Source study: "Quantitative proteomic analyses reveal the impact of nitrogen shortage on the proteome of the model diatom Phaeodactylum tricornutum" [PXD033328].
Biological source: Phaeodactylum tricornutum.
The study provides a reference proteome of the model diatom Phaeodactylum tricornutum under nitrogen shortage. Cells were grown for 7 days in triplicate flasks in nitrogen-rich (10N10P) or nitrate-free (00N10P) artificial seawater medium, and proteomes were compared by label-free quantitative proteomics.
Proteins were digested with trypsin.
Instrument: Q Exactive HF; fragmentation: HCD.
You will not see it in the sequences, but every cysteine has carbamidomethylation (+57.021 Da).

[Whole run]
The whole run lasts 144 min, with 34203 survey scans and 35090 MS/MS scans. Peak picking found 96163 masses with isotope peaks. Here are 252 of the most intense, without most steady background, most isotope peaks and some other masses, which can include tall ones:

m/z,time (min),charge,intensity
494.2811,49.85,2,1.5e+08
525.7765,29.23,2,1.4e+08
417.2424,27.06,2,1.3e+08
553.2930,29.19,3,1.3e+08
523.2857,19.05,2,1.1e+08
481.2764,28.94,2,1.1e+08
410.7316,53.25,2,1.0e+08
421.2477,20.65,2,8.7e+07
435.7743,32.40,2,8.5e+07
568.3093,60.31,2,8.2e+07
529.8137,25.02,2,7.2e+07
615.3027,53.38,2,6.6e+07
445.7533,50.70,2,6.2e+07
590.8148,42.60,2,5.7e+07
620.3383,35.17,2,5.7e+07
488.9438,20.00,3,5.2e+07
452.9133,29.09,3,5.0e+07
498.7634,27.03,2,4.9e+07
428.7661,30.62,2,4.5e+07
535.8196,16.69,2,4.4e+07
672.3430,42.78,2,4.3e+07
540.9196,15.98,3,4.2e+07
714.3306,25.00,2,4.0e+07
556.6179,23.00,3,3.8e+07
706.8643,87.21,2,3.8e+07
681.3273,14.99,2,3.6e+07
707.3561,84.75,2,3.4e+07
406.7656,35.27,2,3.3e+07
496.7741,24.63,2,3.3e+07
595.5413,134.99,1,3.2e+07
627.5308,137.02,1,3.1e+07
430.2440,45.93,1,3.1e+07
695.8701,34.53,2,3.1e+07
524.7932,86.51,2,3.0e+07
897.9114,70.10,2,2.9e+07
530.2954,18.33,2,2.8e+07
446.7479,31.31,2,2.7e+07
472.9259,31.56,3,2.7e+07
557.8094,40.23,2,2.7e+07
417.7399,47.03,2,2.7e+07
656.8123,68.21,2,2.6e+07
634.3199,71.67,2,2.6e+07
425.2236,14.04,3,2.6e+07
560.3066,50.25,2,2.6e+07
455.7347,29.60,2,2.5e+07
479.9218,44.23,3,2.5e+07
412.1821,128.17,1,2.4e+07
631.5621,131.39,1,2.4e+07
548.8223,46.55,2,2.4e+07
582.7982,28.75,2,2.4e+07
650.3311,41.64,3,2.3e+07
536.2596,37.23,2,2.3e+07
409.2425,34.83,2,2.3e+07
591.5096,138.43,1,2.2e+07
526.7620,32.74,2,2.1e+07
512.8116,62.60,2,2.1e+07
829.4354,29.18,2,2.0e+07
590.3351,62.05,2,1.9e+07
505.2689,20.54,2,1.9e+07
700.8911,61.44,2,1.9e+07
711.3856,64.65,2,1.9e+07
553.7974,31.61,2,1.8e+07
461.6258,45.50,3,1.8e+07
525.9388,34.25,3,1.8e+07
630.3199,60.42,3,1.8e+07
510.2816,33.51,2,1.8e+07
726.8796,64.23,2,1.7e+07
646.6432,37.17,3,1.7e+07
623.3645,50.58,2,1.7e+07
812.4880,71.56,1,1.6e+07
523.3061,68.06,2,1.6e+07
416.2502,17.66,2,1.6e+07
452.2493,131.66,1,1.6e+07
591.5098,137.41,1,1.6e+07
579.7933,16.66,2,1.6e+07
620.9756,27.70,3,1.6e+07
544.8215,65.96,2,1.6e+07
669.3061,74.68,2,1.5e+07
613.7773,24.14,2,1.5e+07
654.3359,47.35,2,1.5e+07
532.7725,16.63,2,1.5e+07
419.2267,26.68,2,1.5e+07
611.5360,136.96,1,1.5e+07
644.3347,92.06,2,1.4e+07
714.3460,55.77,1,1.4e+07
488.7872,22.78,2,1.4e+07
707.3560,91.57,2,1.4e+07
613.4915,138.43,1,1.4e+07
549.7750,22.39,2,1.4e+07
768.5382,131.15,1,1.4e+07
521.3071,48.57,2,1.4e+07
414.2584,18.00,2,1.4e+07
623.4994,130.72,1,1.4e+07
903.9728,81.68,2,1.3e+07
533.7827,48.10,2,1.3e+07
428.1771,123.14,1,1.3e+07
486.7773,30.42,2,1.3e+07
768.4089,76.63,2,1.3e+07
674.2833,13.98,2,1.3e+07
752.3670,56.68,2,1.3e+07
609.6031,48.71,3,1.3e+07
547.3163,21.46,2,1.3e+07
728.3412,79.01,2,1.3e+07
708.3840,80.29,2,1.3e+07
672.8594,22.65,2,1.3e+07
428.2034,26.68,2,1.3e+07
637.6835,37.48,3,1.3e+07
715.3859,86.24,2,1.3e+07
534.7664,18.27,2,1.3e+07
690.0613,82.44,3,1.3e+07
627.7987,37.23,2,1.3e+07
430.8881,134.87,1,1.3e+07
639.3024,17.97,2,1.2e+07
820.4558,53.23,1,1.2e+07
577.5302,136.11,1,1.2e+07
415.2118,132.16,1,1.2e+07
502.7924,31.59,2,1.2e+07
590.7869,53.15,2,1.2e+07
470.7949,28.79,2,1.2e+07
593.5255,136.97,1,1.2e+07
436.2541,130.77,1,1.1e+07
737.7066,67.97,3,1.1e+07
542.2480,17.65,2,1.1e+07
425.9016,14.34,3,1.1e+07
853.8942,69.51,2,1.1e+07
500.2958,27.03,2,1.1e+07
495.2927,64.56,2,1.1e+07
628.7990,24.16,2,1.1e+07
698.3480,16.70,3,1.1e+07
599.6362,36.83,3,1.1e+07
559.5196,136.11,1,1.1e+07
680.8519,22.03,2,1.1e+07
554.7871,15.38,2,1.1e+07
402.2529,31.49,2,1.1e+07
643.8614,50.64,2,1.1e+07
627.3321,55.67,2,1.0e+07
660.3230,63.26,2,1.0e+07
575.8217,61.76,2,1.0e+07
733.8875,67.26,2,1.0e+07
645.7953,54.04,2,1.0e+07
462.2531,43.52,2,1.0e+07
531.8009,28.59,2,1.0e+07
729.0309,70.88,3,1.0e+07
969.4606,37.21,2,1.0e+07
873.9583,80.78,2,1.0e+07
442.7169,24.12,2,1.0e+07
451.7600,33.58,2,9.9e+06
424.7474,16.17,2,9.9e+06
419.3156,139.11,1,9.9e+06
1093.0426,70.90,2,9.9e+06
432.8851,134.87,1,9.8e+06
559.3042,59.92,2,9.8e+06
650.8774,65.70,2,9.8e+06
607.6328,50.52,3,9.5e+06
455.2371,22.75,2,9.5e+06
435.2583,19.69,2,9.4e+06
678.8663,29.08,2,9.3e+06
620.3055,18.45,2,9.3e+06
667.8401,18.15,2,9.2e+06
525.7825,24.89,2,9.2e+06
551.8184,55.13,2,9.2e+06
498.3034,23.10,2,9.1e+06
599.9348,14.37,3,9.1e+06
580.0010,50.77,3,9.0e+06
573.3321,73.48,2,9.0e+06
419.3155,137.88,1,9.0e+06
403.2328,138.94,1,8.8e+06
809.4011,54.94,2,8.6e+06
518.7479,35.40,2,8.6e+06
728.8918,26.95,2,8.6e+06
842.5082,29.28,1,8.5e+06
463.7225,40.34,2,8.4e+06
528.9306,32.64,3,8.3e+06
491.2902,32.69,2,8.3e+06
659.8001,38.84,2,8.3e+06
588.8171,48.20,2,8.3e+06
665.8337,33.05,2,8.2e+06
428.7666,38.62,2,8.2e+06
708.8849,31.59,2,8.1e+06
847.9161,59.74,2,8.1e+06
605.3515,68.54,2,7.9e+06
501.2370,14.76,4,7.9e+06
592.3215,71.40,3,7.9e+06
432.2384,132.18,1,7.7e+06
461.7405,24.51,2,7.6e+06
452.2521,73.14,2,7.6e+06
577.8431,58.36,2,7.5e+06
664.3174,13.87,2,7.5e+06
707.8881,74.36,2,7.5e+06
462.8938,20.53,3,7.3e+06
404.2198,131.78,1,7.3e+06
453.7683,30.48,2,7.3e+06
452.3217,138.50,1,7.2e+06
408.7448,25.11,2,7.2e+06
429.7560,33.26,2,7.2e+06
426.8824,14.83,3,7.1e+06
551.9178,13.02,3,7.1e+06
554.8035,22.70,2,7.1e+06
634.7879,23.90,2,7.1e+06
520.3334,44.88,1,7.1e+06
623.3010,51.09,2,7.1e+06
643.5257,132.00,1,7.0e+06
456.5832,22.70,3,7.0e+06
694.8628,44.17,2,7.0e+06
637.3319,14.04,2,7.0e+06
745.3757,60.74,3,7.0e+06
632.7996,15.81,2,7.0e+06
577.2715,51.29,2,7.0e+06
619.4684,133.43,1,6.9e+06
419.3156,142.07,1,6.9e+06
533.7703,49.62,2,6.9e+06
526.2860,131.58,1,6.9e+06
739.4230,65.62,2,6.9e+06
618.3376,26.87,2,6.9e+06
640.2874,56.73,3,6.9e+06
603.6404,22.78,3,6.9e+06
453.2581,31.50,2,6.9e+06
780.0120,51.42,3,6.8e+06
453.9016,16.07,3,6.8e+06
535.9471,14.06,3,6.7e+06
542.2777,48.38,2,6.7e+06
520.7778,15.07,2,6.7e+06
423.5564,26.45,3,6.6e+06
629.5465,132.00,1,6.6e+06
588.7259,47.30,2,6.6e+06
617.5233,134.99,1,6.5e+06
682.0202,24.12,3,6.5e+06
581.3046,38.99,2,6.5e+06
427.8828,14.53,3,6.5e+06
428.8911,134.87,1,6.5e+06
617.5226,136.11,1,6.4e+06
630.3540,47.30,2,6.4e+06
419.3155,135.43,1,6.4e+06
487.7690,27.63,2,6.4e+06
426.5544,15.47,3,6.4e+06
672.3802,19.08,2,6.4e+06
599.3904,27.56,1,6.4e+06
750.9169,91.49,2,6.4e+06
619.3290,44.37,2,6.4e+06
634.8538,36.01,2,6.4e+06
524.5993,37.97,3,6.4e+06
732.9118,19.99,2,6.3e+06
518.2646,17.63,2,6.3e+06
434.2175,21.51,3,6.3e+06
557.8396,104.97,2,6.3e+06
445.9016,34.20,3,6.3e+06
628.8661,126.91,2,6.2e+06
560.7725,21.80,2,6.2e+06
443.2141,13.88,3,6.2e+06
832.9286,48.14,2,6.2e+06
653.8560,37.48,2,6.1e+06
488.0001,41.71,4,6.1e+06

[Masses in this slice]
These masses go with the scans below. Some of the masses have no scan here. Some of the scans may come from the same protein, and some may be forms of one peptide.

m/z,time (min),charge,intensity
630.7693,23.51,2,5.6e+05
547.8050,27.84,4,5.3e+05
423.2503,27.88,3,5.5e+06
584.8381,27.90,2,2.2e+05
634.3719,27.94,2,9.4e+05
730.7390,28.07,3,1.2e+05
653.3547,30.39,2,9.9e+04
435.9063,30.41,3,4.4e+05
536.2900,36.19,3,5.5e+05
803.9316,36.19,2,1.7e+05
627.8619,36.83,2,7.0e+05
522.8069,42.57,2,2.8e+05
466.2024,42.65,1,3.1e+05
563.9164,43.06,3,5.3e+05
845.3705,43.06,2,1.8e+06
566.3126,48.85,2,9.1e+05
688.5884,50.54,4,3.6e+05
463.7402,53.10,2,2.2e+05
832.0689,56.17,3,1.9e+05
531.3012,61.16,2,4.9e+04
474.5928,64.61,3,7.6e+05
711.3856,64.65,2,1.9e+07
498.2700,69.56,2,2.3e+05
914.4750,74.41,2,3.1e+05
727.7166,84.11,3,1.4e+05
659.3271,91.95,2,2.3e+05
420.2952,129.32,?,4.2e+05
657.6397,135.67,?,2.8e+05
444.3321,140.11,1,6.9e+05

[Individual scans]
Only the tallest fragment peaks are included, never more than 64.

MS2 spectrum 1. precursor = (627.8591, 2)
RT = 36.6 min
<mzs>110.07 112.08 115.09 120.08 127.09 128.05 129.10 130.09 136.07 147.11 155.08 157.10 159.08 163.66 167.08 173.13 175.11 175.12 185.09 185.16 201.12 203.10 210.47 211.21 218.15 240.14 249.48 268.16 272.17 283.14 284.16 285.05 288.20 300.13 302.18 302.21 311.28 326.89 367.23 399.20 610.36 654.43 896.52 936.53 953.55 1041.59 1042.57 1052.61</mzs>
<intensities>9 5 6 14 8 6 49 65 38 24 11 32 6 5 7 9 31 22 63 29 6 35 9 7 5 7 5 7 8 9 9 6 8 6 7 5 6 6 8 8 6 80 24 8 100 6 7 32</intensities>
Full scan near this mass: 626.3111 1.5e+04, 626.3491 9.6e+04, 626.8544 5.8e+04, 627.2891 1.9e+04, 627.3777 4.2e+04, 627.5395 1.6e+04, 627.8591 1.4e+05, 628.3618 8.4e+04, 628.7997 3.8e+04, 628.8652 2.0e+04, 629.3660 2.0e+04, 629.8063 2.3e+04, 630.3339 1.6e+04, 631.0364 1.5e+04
Top hit: TTVGGGQPGIVLR
Chance of being right: 99%
Protein: Plastid lipid-associated protein/fibrillin conserved domain-containing protein (PHATRDRAFT_33731, B7FTP9)
Annotation: 953.55 (y10); 654.43 (y6); 185.09 (b2-H2O); 129.10 (internal VG-CO); 203.10 (b2); 1052.61 (y11); 157.10 (internal VG); 175.11 (a2); 896.52 (y9); 175.12 (y1); 155.08 (internal PG); 173.13 (internal TV-CO); 284.16 (b3-H2O); 127.09 (internal PG-CO); 367.23 (internal PGIV); 288.20 (y2); 936.53 (y10-NH3); 302.18 (b3); 268.16 (internal PGI); 300.13 (internal GGGQ); 201.12 (internal TV)

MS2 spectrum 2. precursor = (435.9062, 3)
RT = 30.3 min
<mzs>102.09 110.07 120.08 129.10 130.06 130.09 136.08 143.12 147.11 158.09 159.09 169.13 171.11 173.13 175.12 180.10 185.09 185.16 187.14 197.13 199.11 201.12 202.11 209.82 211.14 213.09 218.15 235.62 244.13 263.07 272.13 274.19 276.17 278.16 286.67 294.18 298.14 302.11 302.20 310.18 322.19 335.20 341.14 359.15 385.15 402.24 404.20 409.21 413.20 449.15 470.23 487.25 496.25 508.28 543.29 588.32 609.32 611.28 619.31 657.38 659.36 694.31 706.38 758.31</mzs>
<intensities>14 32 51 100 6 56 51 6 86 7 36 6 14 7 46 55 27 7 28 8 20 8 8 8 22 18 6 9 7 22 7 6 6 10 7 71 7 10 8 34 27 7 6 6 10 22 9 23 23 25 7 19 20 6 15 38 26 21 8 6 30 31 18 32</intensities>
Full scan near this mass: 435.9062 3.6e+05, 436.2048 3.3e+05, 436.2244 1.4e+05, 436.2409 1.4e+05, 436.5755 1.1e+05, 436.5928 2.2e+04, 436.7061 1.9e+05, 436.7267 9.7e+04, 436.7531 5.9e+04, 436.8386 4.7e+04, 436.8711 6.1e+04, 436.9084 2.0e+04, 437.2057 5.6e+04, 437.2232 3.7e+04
Top hit: KKDDLPTVDFK
Chance of being right: 99%
Protein: NADP-dependent oxidoreductase domain-containing protein (PTTT1_LOCUS48440, A0A8J9SI67)
Annotation: 129.10 (b2++); 147.11 (y1); 294.18 (y2); 130.09 (y1-NH3); 120.08 (immonium F); 609.32 (y5); 409.21 (y3); 413.20 (internal PTVD); 487.25 (b4); 706.38 (y6); 235.62 (b4-NH3++); 470.23 (b4-NH3); 244.13 (b4++); 359.15 (internal KDD); 508.28 (y4); 276.17 (y2-H2O)

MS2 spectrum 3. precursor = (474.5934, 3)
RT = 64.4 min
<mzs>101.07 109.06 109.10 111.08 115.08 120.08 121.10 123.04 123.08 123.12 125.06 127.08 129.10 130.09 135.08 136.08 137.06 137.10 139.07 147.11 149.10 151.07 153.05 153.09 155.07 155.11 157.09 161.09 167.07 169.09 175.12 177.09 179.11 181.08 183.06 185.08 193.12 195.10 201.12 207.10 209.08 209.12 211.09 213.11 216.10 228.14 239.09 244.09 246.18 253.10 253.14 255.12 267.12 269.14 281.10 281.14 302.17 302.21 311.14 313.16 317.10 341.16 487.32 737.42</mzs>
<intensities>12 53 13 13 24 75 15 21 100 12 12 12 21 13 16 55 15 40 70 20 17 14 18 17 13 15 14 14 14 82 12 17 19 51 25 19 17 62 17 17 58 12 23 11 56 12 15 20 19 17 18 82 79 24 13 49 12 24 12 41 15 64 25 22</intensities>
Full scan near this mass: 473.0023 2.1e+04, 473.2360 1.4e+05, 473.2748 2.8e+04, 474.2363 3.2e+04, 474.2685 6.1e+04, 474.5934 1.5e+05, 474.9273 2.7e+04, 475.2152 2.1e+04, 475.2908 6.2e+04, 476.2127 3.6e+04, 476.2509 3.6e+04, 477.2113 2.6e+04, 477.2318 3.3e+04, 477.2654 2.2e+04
Top hit: SQINELSYLQVK
Chance of being right: 90%
Protein: Oxygen-evolving enhancer protein 1 (PsbO, Q84XB9)
Annotation: 216.10 (b2); 136.08 (immonium Y); 487.32 (y4); 737.42 (y6); 129.10 (y1-H2O); 147.11 (y1); 246.18 (y2); 130.09 (y1-NH3); 101.07 (immonium Q)

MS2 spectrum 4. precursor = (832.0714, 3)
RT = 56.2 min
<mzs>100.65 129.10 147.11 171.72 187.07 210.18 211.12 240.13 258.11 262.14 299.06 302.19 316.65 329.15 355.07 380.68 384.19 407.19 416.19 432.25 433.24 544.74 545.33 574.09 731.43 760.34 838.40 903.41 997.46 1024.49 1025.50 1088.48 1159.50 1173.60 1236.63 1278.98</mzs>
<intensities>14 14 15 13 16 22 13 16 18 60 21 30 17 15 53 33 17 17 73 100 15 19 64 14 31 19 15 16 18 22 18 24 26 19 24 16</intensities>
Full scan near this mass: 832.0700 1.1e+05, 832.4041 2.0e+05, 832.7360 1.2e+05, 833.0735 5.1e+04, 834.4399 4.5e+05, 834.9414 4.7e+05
Top hit: ARGEAM[Oxidation]QAAADAVDSGM[Oxidation]VSVIGLDK
Chance of being right: 90%
Protein: Malonyl-CoA:ACP transacylase (MAT) domain-containing protein (PTTT1_LOCUS40495, A0A8J9T2X0)
Annotation: 432.25 (y4); 416.19 (b8++); 545.33 (y5); 262.14 (y2); 380.68 (b7++); 731.43 (y7); 1159.50 (b12); 1088.48 (b11); 1236.63 (y12); 1024.49 (b11-CH4SO); 544.74 (b11++); 760.34 (b7); 258.11 (internal GEA); 316.65 (b6++); 407.19 (b8-H2O++); 187.07 (internal GE); 329.15 (internal AAAD); 147.11 (y1); 129.10 (y1-H2O); 211.12 (b2-NH3)

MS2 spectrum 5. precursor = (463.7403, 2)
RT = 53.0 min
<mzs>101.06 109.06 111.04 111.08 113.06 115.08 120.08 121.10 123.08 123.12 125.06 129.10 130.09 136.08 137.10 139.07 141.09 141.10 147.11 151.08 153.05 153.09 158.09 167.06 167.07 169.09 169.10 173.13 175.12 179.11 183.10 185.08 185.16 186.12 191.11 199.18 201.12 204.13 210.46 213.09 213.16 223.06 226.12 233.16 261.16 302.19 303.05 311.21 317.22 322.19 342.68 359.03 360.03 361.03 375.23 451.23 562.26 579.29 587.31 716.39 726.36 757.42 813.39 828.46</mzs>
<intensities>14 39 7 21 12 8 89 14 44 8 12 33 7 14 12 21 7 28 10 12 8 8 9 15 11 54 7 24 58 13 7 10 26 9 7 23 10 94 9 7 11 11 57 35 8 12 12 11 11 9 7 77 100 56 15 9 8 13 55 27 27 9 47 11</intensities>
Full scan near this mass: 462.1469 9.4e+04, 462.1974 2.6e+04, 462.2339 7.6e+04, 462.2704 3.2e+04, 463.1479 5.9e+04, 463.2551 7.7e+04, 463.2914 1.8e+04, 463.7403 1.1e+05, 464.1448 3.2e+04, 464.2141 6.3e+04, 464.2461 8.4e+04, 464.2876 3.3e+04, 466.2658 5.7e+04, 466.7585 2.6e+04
Top hit: LSFQEFR
Chance of being right: 99%
Protein: Plastid lipid-associated protein/fibrillin conserved domain-containing protein (PHATRDRAFT_33731, B7FTP9)
Annotation: 120.08 (immonium F); 175.12 (y1); 813.39 (y6); 726.36 (y5); 173.13 (a2); 579.29 (y4); 201.12 (b2); 322.19 (y2); 158.09 (y1-NH3); 451.23 (y3); 562.26 (y4-NH3)

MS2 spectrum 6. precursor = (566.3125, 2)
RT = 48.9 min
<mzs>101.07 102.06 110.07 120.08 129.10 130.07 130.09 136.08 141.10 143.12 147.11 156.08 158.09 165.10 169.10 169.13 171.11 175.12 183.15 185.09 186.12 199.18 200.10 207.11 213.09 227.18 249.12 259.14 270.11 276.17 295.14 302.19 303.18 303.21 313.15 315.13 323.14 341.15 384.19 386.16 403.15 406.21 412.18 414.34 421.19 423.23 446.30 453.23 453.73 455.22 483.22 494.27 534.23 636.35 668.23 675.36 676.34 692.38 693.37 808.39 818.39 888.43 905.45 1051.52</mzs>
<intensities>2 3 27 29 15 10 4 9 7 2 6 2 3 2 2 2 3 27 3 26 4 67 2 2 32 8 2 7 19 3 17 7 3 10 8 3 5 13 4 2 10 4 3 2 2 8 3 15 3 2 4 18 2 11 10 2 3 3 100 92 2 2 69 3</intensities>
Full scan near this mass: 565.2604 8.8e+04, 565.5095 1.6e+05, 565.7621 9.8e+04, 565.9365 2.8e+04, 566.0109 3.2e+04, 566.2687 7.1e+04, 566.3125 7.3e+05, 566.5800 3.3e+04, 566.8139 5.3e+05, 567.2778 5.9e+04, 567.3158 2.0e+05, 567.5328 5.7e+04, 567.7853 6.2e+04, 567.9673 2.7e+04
Top hit: LIPDGAAAFTR
Chance of being right: 99%
Protein: Peroxiredoxin (PHATRDRAFT_22388, B7G6X0)
Annotation: 693.37 (y7); 808.39 (y8); 905.45 (y9); 199.18 (a2); 213.09 (internal PD); 120.08 (immonium F); 175.12 (y1); 185.09 (internal PD-CO); 270.11 (internal PDG); 494.27 (y4); 453.23 (y9++); 341.15 (internal PDGA); 636.35 (y6); 423.23 (y3); 227.18 (b2); 259.14 (y2-NH3); 406.21 (y3-NH3); 483.22 (internal PDGAAA); 412.18 (internal PDGAA); 158.09 (y1-NH3); 276.17 (y2); 315.13 (internal DGAA); 676.34 (y7-NH3); 249.12 (internal FT); 200.10 (internal GAA); 675.36 (y7-H2O); 888.43 (y9-NH3)

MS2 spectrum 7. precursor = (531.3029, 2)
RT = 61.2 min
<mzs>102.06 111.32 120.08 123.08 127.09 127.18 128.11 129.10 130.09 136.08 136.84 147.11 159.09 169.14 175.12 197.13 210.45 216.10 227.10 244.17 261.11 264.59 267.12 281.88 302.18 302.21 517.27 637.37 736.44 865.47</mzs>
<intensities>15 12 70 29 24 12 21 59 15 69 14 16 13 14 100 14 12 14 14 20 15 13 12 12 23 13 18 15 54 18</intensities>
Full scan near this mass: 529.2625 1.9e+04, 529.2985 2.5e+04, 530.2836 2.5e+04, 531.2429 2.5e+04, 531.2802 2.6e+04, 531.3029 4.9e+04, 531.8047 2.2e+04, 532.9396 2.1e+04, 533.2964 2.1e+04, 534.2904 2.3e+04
Top hit: VPEVTFLTR
Chance of being right: 80%
Protein: Peroxiredoxin (PHATRDRAFT_22388, B7G6X0), if the peptide is right
Annotation: 175.12 (y1); 120.08 (immonium F); 736.44 (y6); 865.47 (y7); 102.06 (immonium E); 637.37 (y5); 169.14 (a2); 197.13 (b2)

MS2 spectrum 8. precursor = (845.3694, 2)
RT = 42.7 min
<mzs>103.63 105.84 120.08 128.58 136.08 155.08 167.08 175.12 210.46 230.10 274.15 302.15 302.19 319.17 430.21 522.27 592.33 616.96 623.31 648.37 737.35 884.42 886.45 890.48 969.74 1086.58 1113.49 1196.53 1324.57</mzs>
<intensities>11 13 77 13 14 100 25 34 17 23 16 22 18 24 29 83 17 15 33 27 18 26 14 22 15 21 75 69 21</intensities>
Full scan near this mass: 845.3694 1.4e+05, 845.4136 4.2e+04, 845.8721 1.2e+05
Top hit: PGFQM[Oxidation]GGDFNTPSYR
Chance of being right: 99%
Protein: Oxygen-evolving enhancer protein 1 (PsbO, Q84XB9)
Annotation: 155.08 (b2); 522.27 (y4); 120.08 (immonium F); 1113.49 (y10); 1196.53 (y11-CH4SO); 175.12 (y1); 623.31 (y5); 430.21 (b4); 884.42 (y7); 302.15 (b3); 737.35 (y6); 274.15 (a3); 136.08 (immonium Y)

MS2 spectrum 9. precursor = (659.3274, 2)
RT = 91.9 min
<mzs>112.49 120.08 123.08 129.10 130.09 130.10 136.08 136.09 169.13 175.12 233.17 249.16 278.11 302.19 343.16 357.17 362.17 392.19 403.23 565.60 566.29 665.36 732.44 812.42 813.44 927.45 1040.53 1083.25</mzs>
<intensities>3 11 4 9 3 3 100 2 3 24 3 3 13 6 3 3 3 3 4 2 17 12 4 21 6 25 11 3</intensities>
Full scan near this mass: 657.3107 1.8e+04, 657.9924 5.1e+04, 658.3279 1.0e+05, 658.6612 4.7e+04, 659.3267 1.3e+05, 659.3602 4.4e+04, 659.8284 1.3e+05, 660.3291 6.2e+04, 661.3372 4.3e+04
Top hit: GGYLDFVYLDR
Chance of being right: 99%
Protein: Plastid lipid-associated protein/fibrillin conserved domain-containing protein (PHATRDRAFT_33731, B7FTP9)
Annotation: 136.08 (immonium Y); 927.45 (y7); 175.12 (y1); 812.42 (y6); 566.29 (y4); 278.11 (b3); 665.36 (y5); 120.08 (immonium F); 1040.53 (y8); 403.23 (y3); 362.17 (internal DFV)

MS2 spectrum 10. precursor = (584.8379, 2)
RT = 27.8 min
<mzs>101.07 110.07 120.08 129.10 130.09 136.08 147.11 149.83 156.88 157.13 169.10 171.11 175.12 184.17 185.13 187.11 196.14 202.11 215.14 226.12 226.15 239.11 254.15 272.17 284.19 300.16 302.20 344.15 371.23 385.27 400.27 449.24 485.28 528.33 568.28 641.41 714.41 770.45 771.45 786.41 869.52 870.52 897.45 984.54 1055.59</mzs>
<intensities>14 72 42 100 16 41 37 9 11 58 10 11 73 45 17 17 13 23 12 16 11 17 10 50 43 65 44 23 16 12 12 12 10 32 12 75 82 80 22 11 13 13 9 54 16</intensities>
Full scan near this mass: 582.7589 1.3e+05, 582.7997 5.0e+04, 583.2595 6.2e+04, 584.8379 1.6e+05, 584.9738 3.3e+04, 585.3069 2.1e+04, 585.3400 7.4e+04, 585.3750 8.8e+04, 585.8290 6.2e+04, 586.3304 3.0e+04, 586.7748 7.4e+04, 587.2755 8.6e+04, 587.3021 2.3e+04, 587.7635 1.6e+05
Top hit: LADVEIQKPR
Chance of being right: 99%
Protein: Malonyl-CoA:ACP transacylase (MAT) domain-containing protein (PTTT1_LOCUS40495, A0A8J9T2X0)
Annotation: 770.45 (y6); 641.41 (y5); 175.12 (y1); 300.16 (b3); 157.13 (a2); 984.54 (y8); 272.17 (y2); 528.33 (y4); 344.15 (internal DVE); 185.13 (b2); 1055.59 (y9); 101.07 (immonium Q); 870.52 (y7 isotope); 869.52 (y7); 400.27 (y3)

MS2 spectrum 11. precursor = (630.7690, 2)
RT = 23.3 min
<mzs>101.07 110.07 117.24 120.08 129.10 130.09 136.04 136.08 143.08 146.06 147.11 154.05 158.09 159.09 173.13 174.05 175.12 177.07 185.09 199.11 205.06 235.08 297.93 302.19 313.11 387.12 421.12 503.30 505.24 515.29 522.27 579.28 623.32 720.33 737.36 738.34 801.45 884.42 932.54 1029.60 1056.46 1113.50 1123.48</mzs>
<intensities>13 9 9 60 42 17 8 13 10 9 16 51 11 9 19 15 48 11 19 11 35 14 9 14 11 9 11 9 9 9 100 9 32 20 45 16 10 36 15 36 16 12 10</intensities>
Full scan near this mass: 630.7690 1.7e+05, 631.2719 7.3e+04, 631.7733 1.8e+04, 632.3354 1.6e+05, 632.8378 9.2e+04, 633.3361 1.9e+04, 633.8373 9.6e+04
Relative to scan 8, this peptide measures about 429.20 Da lighter. Recurring here: that scan's y1, y4, y5, y6, y7 and y10.
Top hit: M[Oxidation]GGDFNTPSYR
Chance of being right: 99%
Protein: Oxygen-evolving enhancer protein 1 (PsbO, Q84XB9)
Annotation: 522.27 (y4); 120.08 (immonium F); 175.12 (y1); 737.36 (y6); 884.42 (y7); 205.06 (b2); 623.32 (y5); 720.33 (y6-NH3); 185.09 (internal PS); 1056.46 (y9); 136.08 (immonium Y); 1113.50 (y10); 199.11 (internal TP); 177.07 (a2); 158.09 (y1-NH3); 313.11 (b4-CH4SO); 505.24 (y4-NH3)

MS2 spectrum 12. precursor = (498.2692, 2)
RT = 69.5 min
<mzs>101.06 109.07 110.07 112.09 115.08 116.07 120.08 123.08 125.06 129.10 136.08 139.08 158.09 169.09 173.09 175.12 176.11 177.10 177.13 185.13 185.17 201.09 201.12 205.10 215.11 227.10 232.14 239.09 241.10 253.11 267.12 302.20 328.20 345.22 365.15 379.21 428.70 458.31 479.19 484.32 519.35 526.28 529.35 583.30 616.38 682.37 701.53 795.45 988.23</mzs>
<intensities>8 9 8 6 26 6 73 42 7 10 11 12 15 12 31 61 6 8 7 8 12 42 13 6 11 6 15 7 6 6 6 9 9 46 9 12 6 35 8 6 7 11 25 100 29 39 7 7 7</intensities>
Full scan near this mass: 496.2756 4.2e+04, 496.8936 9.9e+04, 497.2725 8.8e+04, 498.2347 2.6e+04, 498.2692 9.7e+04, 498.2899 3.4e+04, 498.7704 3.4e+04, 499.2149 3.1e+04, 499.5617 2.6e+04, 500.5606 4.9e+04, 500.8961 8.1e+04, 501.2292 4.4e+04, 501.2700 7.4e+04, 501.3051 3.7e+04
Top hit: EALVGFGFR
Chance of being right: 98%
Protein: NECAP PHear domain-containing protein (PHATRDRAFT_44521, B7FUE2)
Annotation: 583.30 (y5); 120.08 (immonium F); 175.12 (y1); 201.09 (b2); 682.37 (y6); 173.09 (a2); 158.09 (y1-NH3); 379.21 (y3); 526.28 (y4); 177.10 (internal GF-CO); 185.13 (internal AL); 795.45 (y7); 205.10 (internal GF); 112.09 (immonium R-NH3)

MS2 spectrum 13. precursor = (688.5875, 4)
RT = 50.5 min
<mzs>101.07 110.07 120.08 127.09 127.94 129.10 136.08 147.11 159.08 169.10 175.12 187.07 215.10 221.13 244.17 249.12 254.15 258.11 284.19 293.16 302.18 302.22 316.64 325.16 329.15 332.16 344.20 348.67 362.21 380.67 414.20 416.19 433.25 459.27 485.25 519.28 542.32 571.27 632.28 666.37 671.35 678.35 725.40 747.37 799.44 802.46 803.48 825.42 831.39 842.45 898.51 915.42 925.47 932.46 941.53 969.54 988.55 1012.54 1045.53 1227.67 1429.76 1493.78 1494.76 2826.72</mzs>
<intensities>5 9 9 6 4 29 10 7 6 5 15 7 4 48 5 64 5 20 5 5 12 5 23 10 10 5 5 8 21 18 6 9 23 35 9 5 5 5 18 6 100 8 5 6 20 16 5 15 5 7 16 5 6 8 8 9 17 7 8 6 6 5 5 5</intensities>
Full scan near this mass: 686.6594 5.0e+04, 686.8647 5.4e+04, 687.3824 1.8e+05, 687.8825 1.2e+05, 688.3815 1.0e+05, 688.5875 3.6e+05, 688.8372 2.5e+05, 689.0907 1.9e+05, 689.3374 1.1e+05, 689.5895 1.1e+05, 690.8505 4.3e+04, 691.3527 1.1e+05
Compared with scan 4, the neutral mass is about 257.13 Da heavier. Recurring here: that scan's b6++, b7++, b8++ and y1. Moved by the same mass: that scan's y5 to 802.46 (y7 here), y7 to 988.55 (y9 here), y12 to 1493.78 (y14 here).
Top hit: ARGEAM[Oxidation]QAAADAVDSGM[Oxidation]VSVIGLDKEK
Chance of being right: 90%
Protein: Malonyl-CoA:ACP transacylase (MAT) domain-containing protein (PTTT1_LOCUS40495, A0A8J9T2X0)
Annotation: 129.10 (y1-H2O); 316.64 (b6++); 380.67 (b7++); 632.28 (b6); 988.55 (y9); 802.46 (y7); 416.19 (b8++); 485.25 (b5); 147.11 (y1); 414.20 (b4); 925.47 (y18++); 747.37 (y14++); 1429.76 (y14-CH4SO); 519.28 (y4); 1493.78 (y14); 101.07 (immonium Q); 831.39 (b8); 571.27 (b12-H2O++)

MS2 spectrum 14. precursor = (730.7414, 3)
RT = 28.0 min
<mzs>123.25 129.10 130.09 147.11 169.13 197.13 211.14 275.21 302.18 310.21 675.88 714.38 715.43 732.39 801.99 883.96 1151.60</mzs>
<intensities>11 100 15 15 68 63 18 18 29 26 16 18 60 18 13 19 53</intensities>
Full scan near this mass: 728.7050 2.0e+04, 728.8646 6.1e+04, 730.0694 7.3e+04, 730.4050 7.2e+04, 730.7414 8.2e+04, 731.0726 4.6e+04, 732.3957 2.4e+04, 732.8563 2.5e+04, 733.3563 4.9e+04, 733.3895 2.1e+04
Top hit: IPVISNVDAKPHSDPETIKK as its M+2 isotope
Chance of being right: 85%
Protein: Malonyl-CoA:ACP transacylase (MAT) domain-containing protein (PTTT1_LOCUS40495, A0A8J9T2X0)
Annotation: 129.10 (y1-H2O); 715.43 (y6); 1151.60 (y10); 310.21 (b3); 275.21 (y2); 211.14 (b2); 675.88 (y12++); 130.09 (y1-NH3); 147.11 (y1)

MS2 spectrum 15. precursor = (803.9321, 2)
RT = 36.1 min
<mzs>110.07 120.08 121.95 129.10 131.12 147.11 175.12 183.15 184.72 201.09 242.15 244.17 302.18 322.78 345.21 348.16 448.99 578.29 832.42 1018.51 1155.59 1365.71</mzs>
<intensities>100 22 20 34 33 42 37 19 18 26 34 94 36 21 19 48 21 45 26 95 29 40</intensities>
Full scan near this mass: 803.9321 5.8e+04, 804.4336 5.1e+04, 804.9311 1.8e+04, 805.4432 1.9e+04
Top hit: LQPLHSVQETVAER
Chance of being right: 90%
Protein: NADP-dependent oxidoreductase domain-containing protein (PTTT1_LOCUS48440, A0A8J9SI67)
Annotation: 110.07 (immonium H); 1018.51 (y9); 578.29 (y10++); 1365.71 (y12); 175.12 (y1); 242.15 (b2); 1155.59 (y10); 201.09 (internal AE); 832.42 (y7)

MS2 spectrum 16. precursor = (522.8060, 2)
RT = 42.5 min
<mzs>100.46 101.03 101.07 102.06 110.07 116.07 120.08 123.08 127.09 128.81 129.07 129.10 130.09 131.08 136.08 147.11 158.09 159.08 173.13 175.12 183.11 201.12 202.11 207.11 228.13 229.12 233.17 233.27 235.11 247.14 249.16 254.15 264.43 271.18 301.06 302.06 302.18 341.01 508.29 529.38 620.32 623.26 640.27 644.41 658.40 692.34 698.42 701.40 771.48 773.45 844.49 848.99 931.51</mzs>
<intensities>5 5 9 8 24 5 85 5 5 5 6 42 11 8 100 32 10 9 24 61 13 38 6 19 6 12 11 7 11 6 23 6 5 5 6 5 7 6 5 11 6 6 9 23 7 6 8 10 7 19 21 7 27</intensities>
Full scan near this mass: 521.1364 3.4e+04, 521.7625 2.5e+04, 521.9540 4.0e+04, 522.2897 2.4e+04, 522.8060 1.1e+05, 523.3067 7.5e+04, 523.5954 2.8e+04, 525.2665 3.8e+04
Top hit: LSAEDILKR
Chance of being right: 99%
Protein: NADP-dependent oxidoreductase domain-containing protein (PTTT1_LOCUS48440, A0A8J9SI67)
Annotation: 175.12 (y1); 201.12 (b2); 931.51 (y8); 173.13 (a2); 644.41 (y5); 844.49 (y7); 773.45 (y6); 183.11 (b2-H2O); 529.38 (y4); 158.09 (y1-NH3); 102.06 (immonium E); 254.15 (b3-H2O)

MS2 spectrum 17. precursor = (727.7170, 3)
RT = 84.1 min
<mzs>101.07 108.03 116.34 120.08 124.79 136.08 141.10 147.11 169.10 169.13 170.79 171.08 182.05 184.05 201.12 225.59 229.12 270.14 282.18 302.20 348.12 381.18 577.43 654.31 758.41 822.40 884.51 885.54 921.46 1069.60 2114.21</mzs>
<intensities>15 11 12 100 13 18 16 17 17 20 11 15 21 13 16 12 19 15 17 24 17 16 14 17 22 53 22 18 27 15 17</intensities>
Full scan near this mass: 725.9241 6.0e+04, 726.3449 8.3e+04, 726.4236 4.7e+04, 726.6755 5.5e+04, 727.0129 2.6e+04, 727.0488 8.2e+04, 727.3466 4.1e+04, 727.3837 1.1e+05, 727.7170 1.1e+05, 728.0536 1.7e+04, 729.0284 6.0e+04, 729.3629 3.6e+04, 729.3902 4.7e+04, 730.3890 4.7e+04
Top hit: LDSTVVSQPAIFVASM[Oxidation]AAVEK as its M+2 isotope
Chance of being right: 60%
Protein: Malonyl-CoA:ACP transacylase (MAT) domain-containing protein (PTTT1_LOCUS40495, A0A8J9T2X0), if the peptide is right
Annotation: 120.08 (immonium F); 822.40 (y8); 921.46 (y9); 758.41 (y8-CH4SO); 229.12 (b2); 147.11 (y1); 282.18 (internal PAI); 201.12 (a2); 101.07 (immonium Q)

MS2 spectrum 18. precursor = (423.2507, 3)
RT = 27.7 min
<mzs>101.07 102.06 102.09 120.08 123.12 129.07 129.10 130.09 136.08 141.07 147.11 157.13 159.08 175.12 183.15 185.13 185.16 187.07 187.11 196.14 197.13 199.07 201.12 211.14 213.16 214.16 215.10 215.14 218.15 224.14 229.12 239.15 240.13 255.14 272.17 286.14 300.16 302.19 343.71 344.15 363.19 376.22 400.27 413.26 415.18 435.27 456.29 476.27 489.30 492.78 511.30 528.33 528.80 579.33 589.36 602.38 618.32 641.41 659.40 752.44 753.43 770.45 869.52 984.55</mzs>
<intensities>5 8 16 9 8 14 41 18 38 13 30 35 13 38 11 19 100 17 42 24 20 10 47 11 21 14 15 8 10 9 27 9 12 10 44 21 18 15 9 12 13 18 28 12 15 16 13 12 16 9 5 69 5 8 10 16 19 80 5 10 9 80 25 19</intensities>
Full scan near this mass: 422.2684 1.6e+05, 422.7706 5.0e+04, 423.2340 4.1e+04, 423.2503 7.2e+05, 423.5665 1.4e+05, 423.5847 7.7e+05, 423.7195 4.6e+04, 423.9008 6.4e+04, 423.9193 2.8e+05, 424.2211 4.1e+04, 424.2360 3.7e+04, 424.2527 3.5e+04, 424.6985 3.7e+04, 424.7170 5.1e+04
Compared with scan 10, this peptide measures about 99.07 Da heavier. The two peak together, so the shorter may have broken off the longer in the ion source. The peaks in common include that scan's y1, y2, y3, y4, y5, y6, y7 and y8.
Top hit: VLADVEIQKPR
Chance of being right: 99%
Protein: Malonyl-CoA:ACP transacylase (MAT) domain-containing protein (PTTT1_LOCUS40495, A0A8J9T2X0)
Annotation: 185.16 (a2); 770.45 (y6); 641.41 (y5); 528.33 (y4); 201.12 (internal VE-CO); 272.17 (y2); 187.11 (internal DV-CO); 175.12 (y1); 157.13 (internal LA-CO); 400.27 (y3); 229.12 (internal VE); 869.52 (y7); 213.16 (b2); 286.14 (internal ADV); 984.55 (y8); 185.13 (internal LA); 300.16 (internal LAD); 187.07 (internal AD); 435.27 (y7++); 215.10 (internal DV); 159.08 (internal AD-CO); 344.15 (internal DVE); 752.44 (y6-H2O); 255.14 (y2-NH3); 492.78 (y8++); 753.43 (y6-NH3); 102.06 (immonium E); 101.07 (immonium Q); 511.30 (y4-NH3)

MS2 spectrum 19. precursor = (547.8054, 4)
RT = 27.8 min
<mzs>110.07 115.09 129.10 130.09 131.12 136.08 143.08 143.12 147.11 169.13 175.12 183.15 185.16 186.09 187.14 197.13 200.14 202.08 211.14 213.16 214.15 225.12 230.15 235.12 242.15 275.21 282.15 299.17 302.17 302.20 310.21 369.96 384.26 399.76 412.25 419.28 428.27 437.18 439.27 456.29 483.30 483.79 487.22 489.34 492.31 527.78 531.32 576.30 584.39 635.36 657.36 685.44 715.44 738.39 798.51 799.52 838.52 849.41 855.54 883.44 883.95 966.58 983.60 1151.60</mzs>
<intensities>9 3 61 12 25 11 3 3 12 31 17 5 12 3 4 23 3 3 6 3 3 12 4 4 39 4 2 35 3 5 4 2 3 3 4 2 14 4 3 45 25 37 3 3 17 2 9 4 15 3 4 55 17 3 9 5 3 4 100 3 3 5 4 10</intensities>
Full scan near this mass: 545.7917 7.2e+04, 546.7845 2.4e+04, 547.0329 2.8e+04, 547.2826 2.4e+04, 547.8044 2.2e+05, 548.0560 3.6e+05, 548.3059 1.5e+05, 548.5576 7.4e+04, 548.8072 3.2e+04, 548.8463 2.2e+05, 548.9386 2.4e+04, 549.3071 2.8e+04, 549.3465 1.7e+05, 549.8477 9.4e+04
Top hit: IPVISNVDAKPHSDPETIKK
Chance of being right: 90%
Protein: Malonyl-CoA:ACP transacylase (MAT) domain-containing protein (PTTT1_LOCUS40495, A0A8J9T2X0)
Annotation: 129.10 (y1-H2O); 715.44 (y6); 147.11 (y1); 130.09 (y1-NH3); 1151.60 (y10); 110.07 (immonium H); 211.14 (b2); 183.15 (a2); 310.21 (b3); 275.21 (y2); 576.30 (y10++); 489.34 (y4); 527.78 (y9++)

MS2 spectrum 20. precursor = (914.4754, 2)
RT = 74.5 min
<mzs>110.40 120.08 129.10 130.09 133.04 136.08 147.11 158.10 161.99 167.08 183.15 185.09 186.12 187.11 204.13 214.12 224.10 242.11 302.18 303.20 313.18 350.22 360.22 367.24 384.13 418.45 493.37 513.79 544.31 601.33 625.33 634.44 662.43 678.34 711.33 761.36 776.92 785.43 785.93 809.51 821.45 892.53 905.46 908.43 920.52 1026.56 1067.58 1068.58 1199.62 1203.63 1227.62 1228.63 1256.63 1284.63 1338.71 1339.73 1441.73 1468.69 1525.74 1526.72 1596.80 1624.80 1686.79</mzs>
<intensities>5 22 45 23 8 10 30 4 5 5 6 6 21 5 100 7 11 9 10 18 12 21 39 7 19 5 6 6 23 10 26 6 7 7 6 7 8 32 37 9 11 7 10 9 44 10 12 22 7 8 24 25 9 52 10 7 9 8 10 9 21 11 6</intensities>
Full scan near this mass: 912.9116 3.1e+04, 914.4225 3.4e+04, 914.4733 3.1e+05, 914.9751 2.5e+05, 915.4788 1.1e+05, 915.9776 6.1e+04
Top hit: [Acetyl]-TDPLRPVVFCGPSGVGK
Chance of being right: 99%
Protein: guanylate kinase (PHATRDRAFT_11281, B7FVM9)
Annotation: 204.13 (y2); 1284.63 (b11); 129.10 (y1-H2O); 920.52 (b8); 360.22 (y4); 785.93 (y15++ isotope); 785.43 (y15++); 147.11 (y1); 625.33 (b5); 1228.63 (b10 isotope); 1227.62 (b10); 130.09 (y1-NH3); 544.31 (y6); 120.08 (immonium F); 186.12 (y2-H2O); 303.20 (y3); 1067.58 (b9); 1624.80 (b15); 821.45 (b7); 224.10 (internal GPS-H2O); 1525.74 (b14); 905.46 (prec-H2O++); 601.33 (y7); 242.11 (internal GPS); 908.43 (y9); 776.92 (y15-NH3++); 133.04 (immonium C(cam)); 1203.63 (y12); 214.12 (internal GVG); 892.53 (a8); 367.24 (internal PLR); 761.36 (y8); 1199.62 (a10); 662.43 (internal PLRPVV); 185.09 (internal PS); 187.11 (y2-NH3); 167.08 (internal PS-H2O)

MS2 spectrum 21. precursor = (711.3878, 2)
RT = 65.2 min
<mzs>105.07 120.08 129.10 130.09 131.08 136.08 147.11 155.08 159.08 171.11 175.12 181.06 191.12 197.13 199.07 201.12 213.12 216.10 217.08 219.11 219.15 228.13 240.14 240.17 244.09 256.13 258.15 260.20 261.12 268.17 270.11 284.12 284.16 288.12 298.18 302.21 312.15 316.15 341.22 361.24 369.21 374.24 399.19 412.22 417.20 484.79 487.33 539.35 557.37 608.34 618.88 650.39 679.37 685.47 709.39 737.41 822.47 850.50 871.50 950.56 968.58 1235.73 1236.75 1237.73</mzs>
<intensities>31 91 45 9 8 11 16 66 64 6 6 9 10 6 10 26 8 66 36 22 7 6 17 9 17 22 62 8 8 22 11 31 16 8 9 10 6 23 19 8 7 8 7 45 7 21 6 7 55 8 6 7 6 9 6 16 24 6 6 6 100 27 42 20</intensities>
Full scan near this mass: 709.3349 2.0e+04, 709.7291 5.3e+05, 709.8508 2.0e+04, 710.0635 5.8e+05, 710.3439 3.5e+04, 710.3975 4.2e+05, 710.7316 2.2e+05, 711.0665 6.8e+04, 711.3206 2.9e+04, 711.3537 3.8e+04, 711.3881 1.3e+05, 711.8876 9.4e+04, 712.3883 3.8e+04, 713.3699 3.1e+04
The same neutral mass as scan 3, in a different charge state. Shared peaks include scan 3's b2, y1, y4 and y6.
Top hit: SQINELSYLQVK
Chance of being right: 90%
Protein: Oxygen-evolving enhancer protein 1 (PsbO, Q84XB9)
Annotation: 216.10 (b2); 129.10 (y1-H2O); 737.41 (y6); 147.11 (y1); 136.08 (immonium Y); 199.07 (b2-NH3); 130.09 (y1-NH3); 374.24 (y3); 369.21 (y6++); 650.39 (y5); 312.15 (b3-NH3); 487.33 (y4); 850.50 (y7)

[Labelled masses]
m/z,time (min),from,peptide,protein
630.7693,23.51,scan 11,M[Oxidation]GGDFNTPSYR,PsbO
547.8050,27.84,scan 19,IPVISNVDAKPHSDPETIKK,Malonyl-CoA:ACP transacylase (MAT) domain-containing protein (A0A8J9T2X0)
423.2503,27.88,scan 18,VLADVEIQKPR,Malonyl-CoA:ACP transacylase (MAT) domain-containing protein (A0A8J9T2X0)
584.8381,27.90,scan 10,LADVEIQKPR,Malonyl-CoA:ACP transacylase (MAT) domain-containing protein (A0A8J9T2X0)
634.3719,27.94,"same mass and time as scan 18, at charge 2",VLADVEIQKPR,Malonyl-CoA:ACP transacylase (MAT) domain-containing protein (A0A8J9T2X0)
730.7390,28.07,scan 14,IPVISNVDAKPHSDPETIKK as its M+2 isotope,Malonyl-CoA:ACP transacylase (MAT) domain-containing protein (A0A8J9T2X0)
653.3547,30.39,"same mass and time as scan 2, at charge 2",KKDDLPTVDFK,NADP-dependent oxidoreductase domain-containing protein (A0A8J9SI67)
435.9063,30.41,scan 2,KKDDLPTVDFK,NADP-dependent oxidoreductase domain-containing protein (A0A8J9SI67)
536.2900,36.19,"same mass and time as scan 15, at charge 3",LQPLHSVQETVAER,NADP-dependent oxidoreductase domain-containing protein (A0A8J9SI67)
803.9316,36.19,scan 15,LQPLHSVQETVAER,NADP-dependent oxidoreductase domain-containing protein (A0A8J9SI67)
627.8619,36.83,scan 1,TTVGGGQPGIVLR,Plastid lipid-associated protein/fibrillin conserved domain-containing protein (B7FTP9)
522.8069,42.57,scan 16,LSAEDILKR,NADP-dependent oxidoreductase domain-containing protein (A0A8J9SI67)
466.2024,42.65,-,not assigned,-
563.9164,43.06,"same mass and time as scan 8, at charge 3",PGFQM[Oxidation]GGDFNTPSYR,PsbO
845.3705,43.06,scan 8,PGFQM[Oxidation]GGDFNTPSYR,PsbO
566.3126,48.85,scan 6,LIPDGAAAFTR,Peroxiredoxin (B7G6X0)
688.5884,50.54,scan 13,ARGEAM[Oxidation]QAAADAVDSGM[Oxidation]VSVIGLDKEK,Malonyl-CoA:ACP transacylase (MAT) domain-containing protein (A0A8J9T2X0)
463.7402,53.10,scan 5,LSFQEFR,Plastid lipid-associated protein/fibrillin conserved domain-containing protein (B7FTP9)
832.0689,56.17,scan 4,ARGEAM[Oxidation]QAAADAVDSGM[Oxidation]VSVIGLDK,Malonyl-CoA:ACP transacylase (MAT) domain-containing protein (A0A8J9T2X0)
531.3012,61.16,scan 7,VPEVTFLTR (uncertain),"Peroxiredoxin (B7G6X0), if the peptide is right"
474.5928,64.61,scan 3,SQINELSYLQVK,PsbO
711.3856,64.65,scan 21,SQINELSYLQVK,PsbO
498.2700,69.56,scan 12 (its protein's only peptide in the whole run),EALVGFGFR,NECAP PHear domain-containing protein (B7FUE2) (rests on one peptide)
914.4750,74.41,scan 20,[Acetyl]-TDPLRPVVFCGPSGVGK,guanylate kinase (B7FVM9)
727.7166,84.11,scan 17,LDSTVVSQPAIFVASM[Oxidation]AAVEK as its M+2 isotope (uncertain),"Malonyl-CoA:ACP transacylase (MAT) domain-containing protein (A0A8J9T2X0), if the peptide is right"
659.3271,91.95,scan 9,GGYLDFVYLDR,Plastid lipid-associated protein/fibrillin conserved domain-containing protein (B7FTP9)
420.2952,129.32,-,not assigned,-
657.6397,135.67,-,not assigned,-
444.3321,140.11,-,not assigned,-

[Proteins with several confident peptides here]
- Scans 1, 5 and 9: 3 peptides of Plastid lipid-associated protein/fibrillin conserved domain-containing protein (PHATRDRAFT_33731, B7FTP9). These scans cover residues 25-31, 208-220 and 248-258 of its 284 residues.
- Scans 2, 15 and 16: 3 peptides of NADP-dependent oxidoreductase domain-containing protein (PTTT1_LOCUS48440, A0A8J9SI67). These scans cover residues 139-149, 229-237 and 406-419 of its 505 residues.
- Scans 3, 8, 11 and 21: 3 peptides of Oxygen-evolving enhancer protein 1 (PsbO, Q84XB9). These scans cover residues 65-76 and 197-211 of its 308 residues.
- Scans 4, 10, 13, 14, 18 and 19: 5 peptides of Malonyl-CoA:ACP transacylase (MAT) domain-containing protein (PTTT1_LOCUS40495, A0A8J9T2X0). These scans cover residues 166-192 and 268-298 of its 352 residues. Scan 17 may belong here too.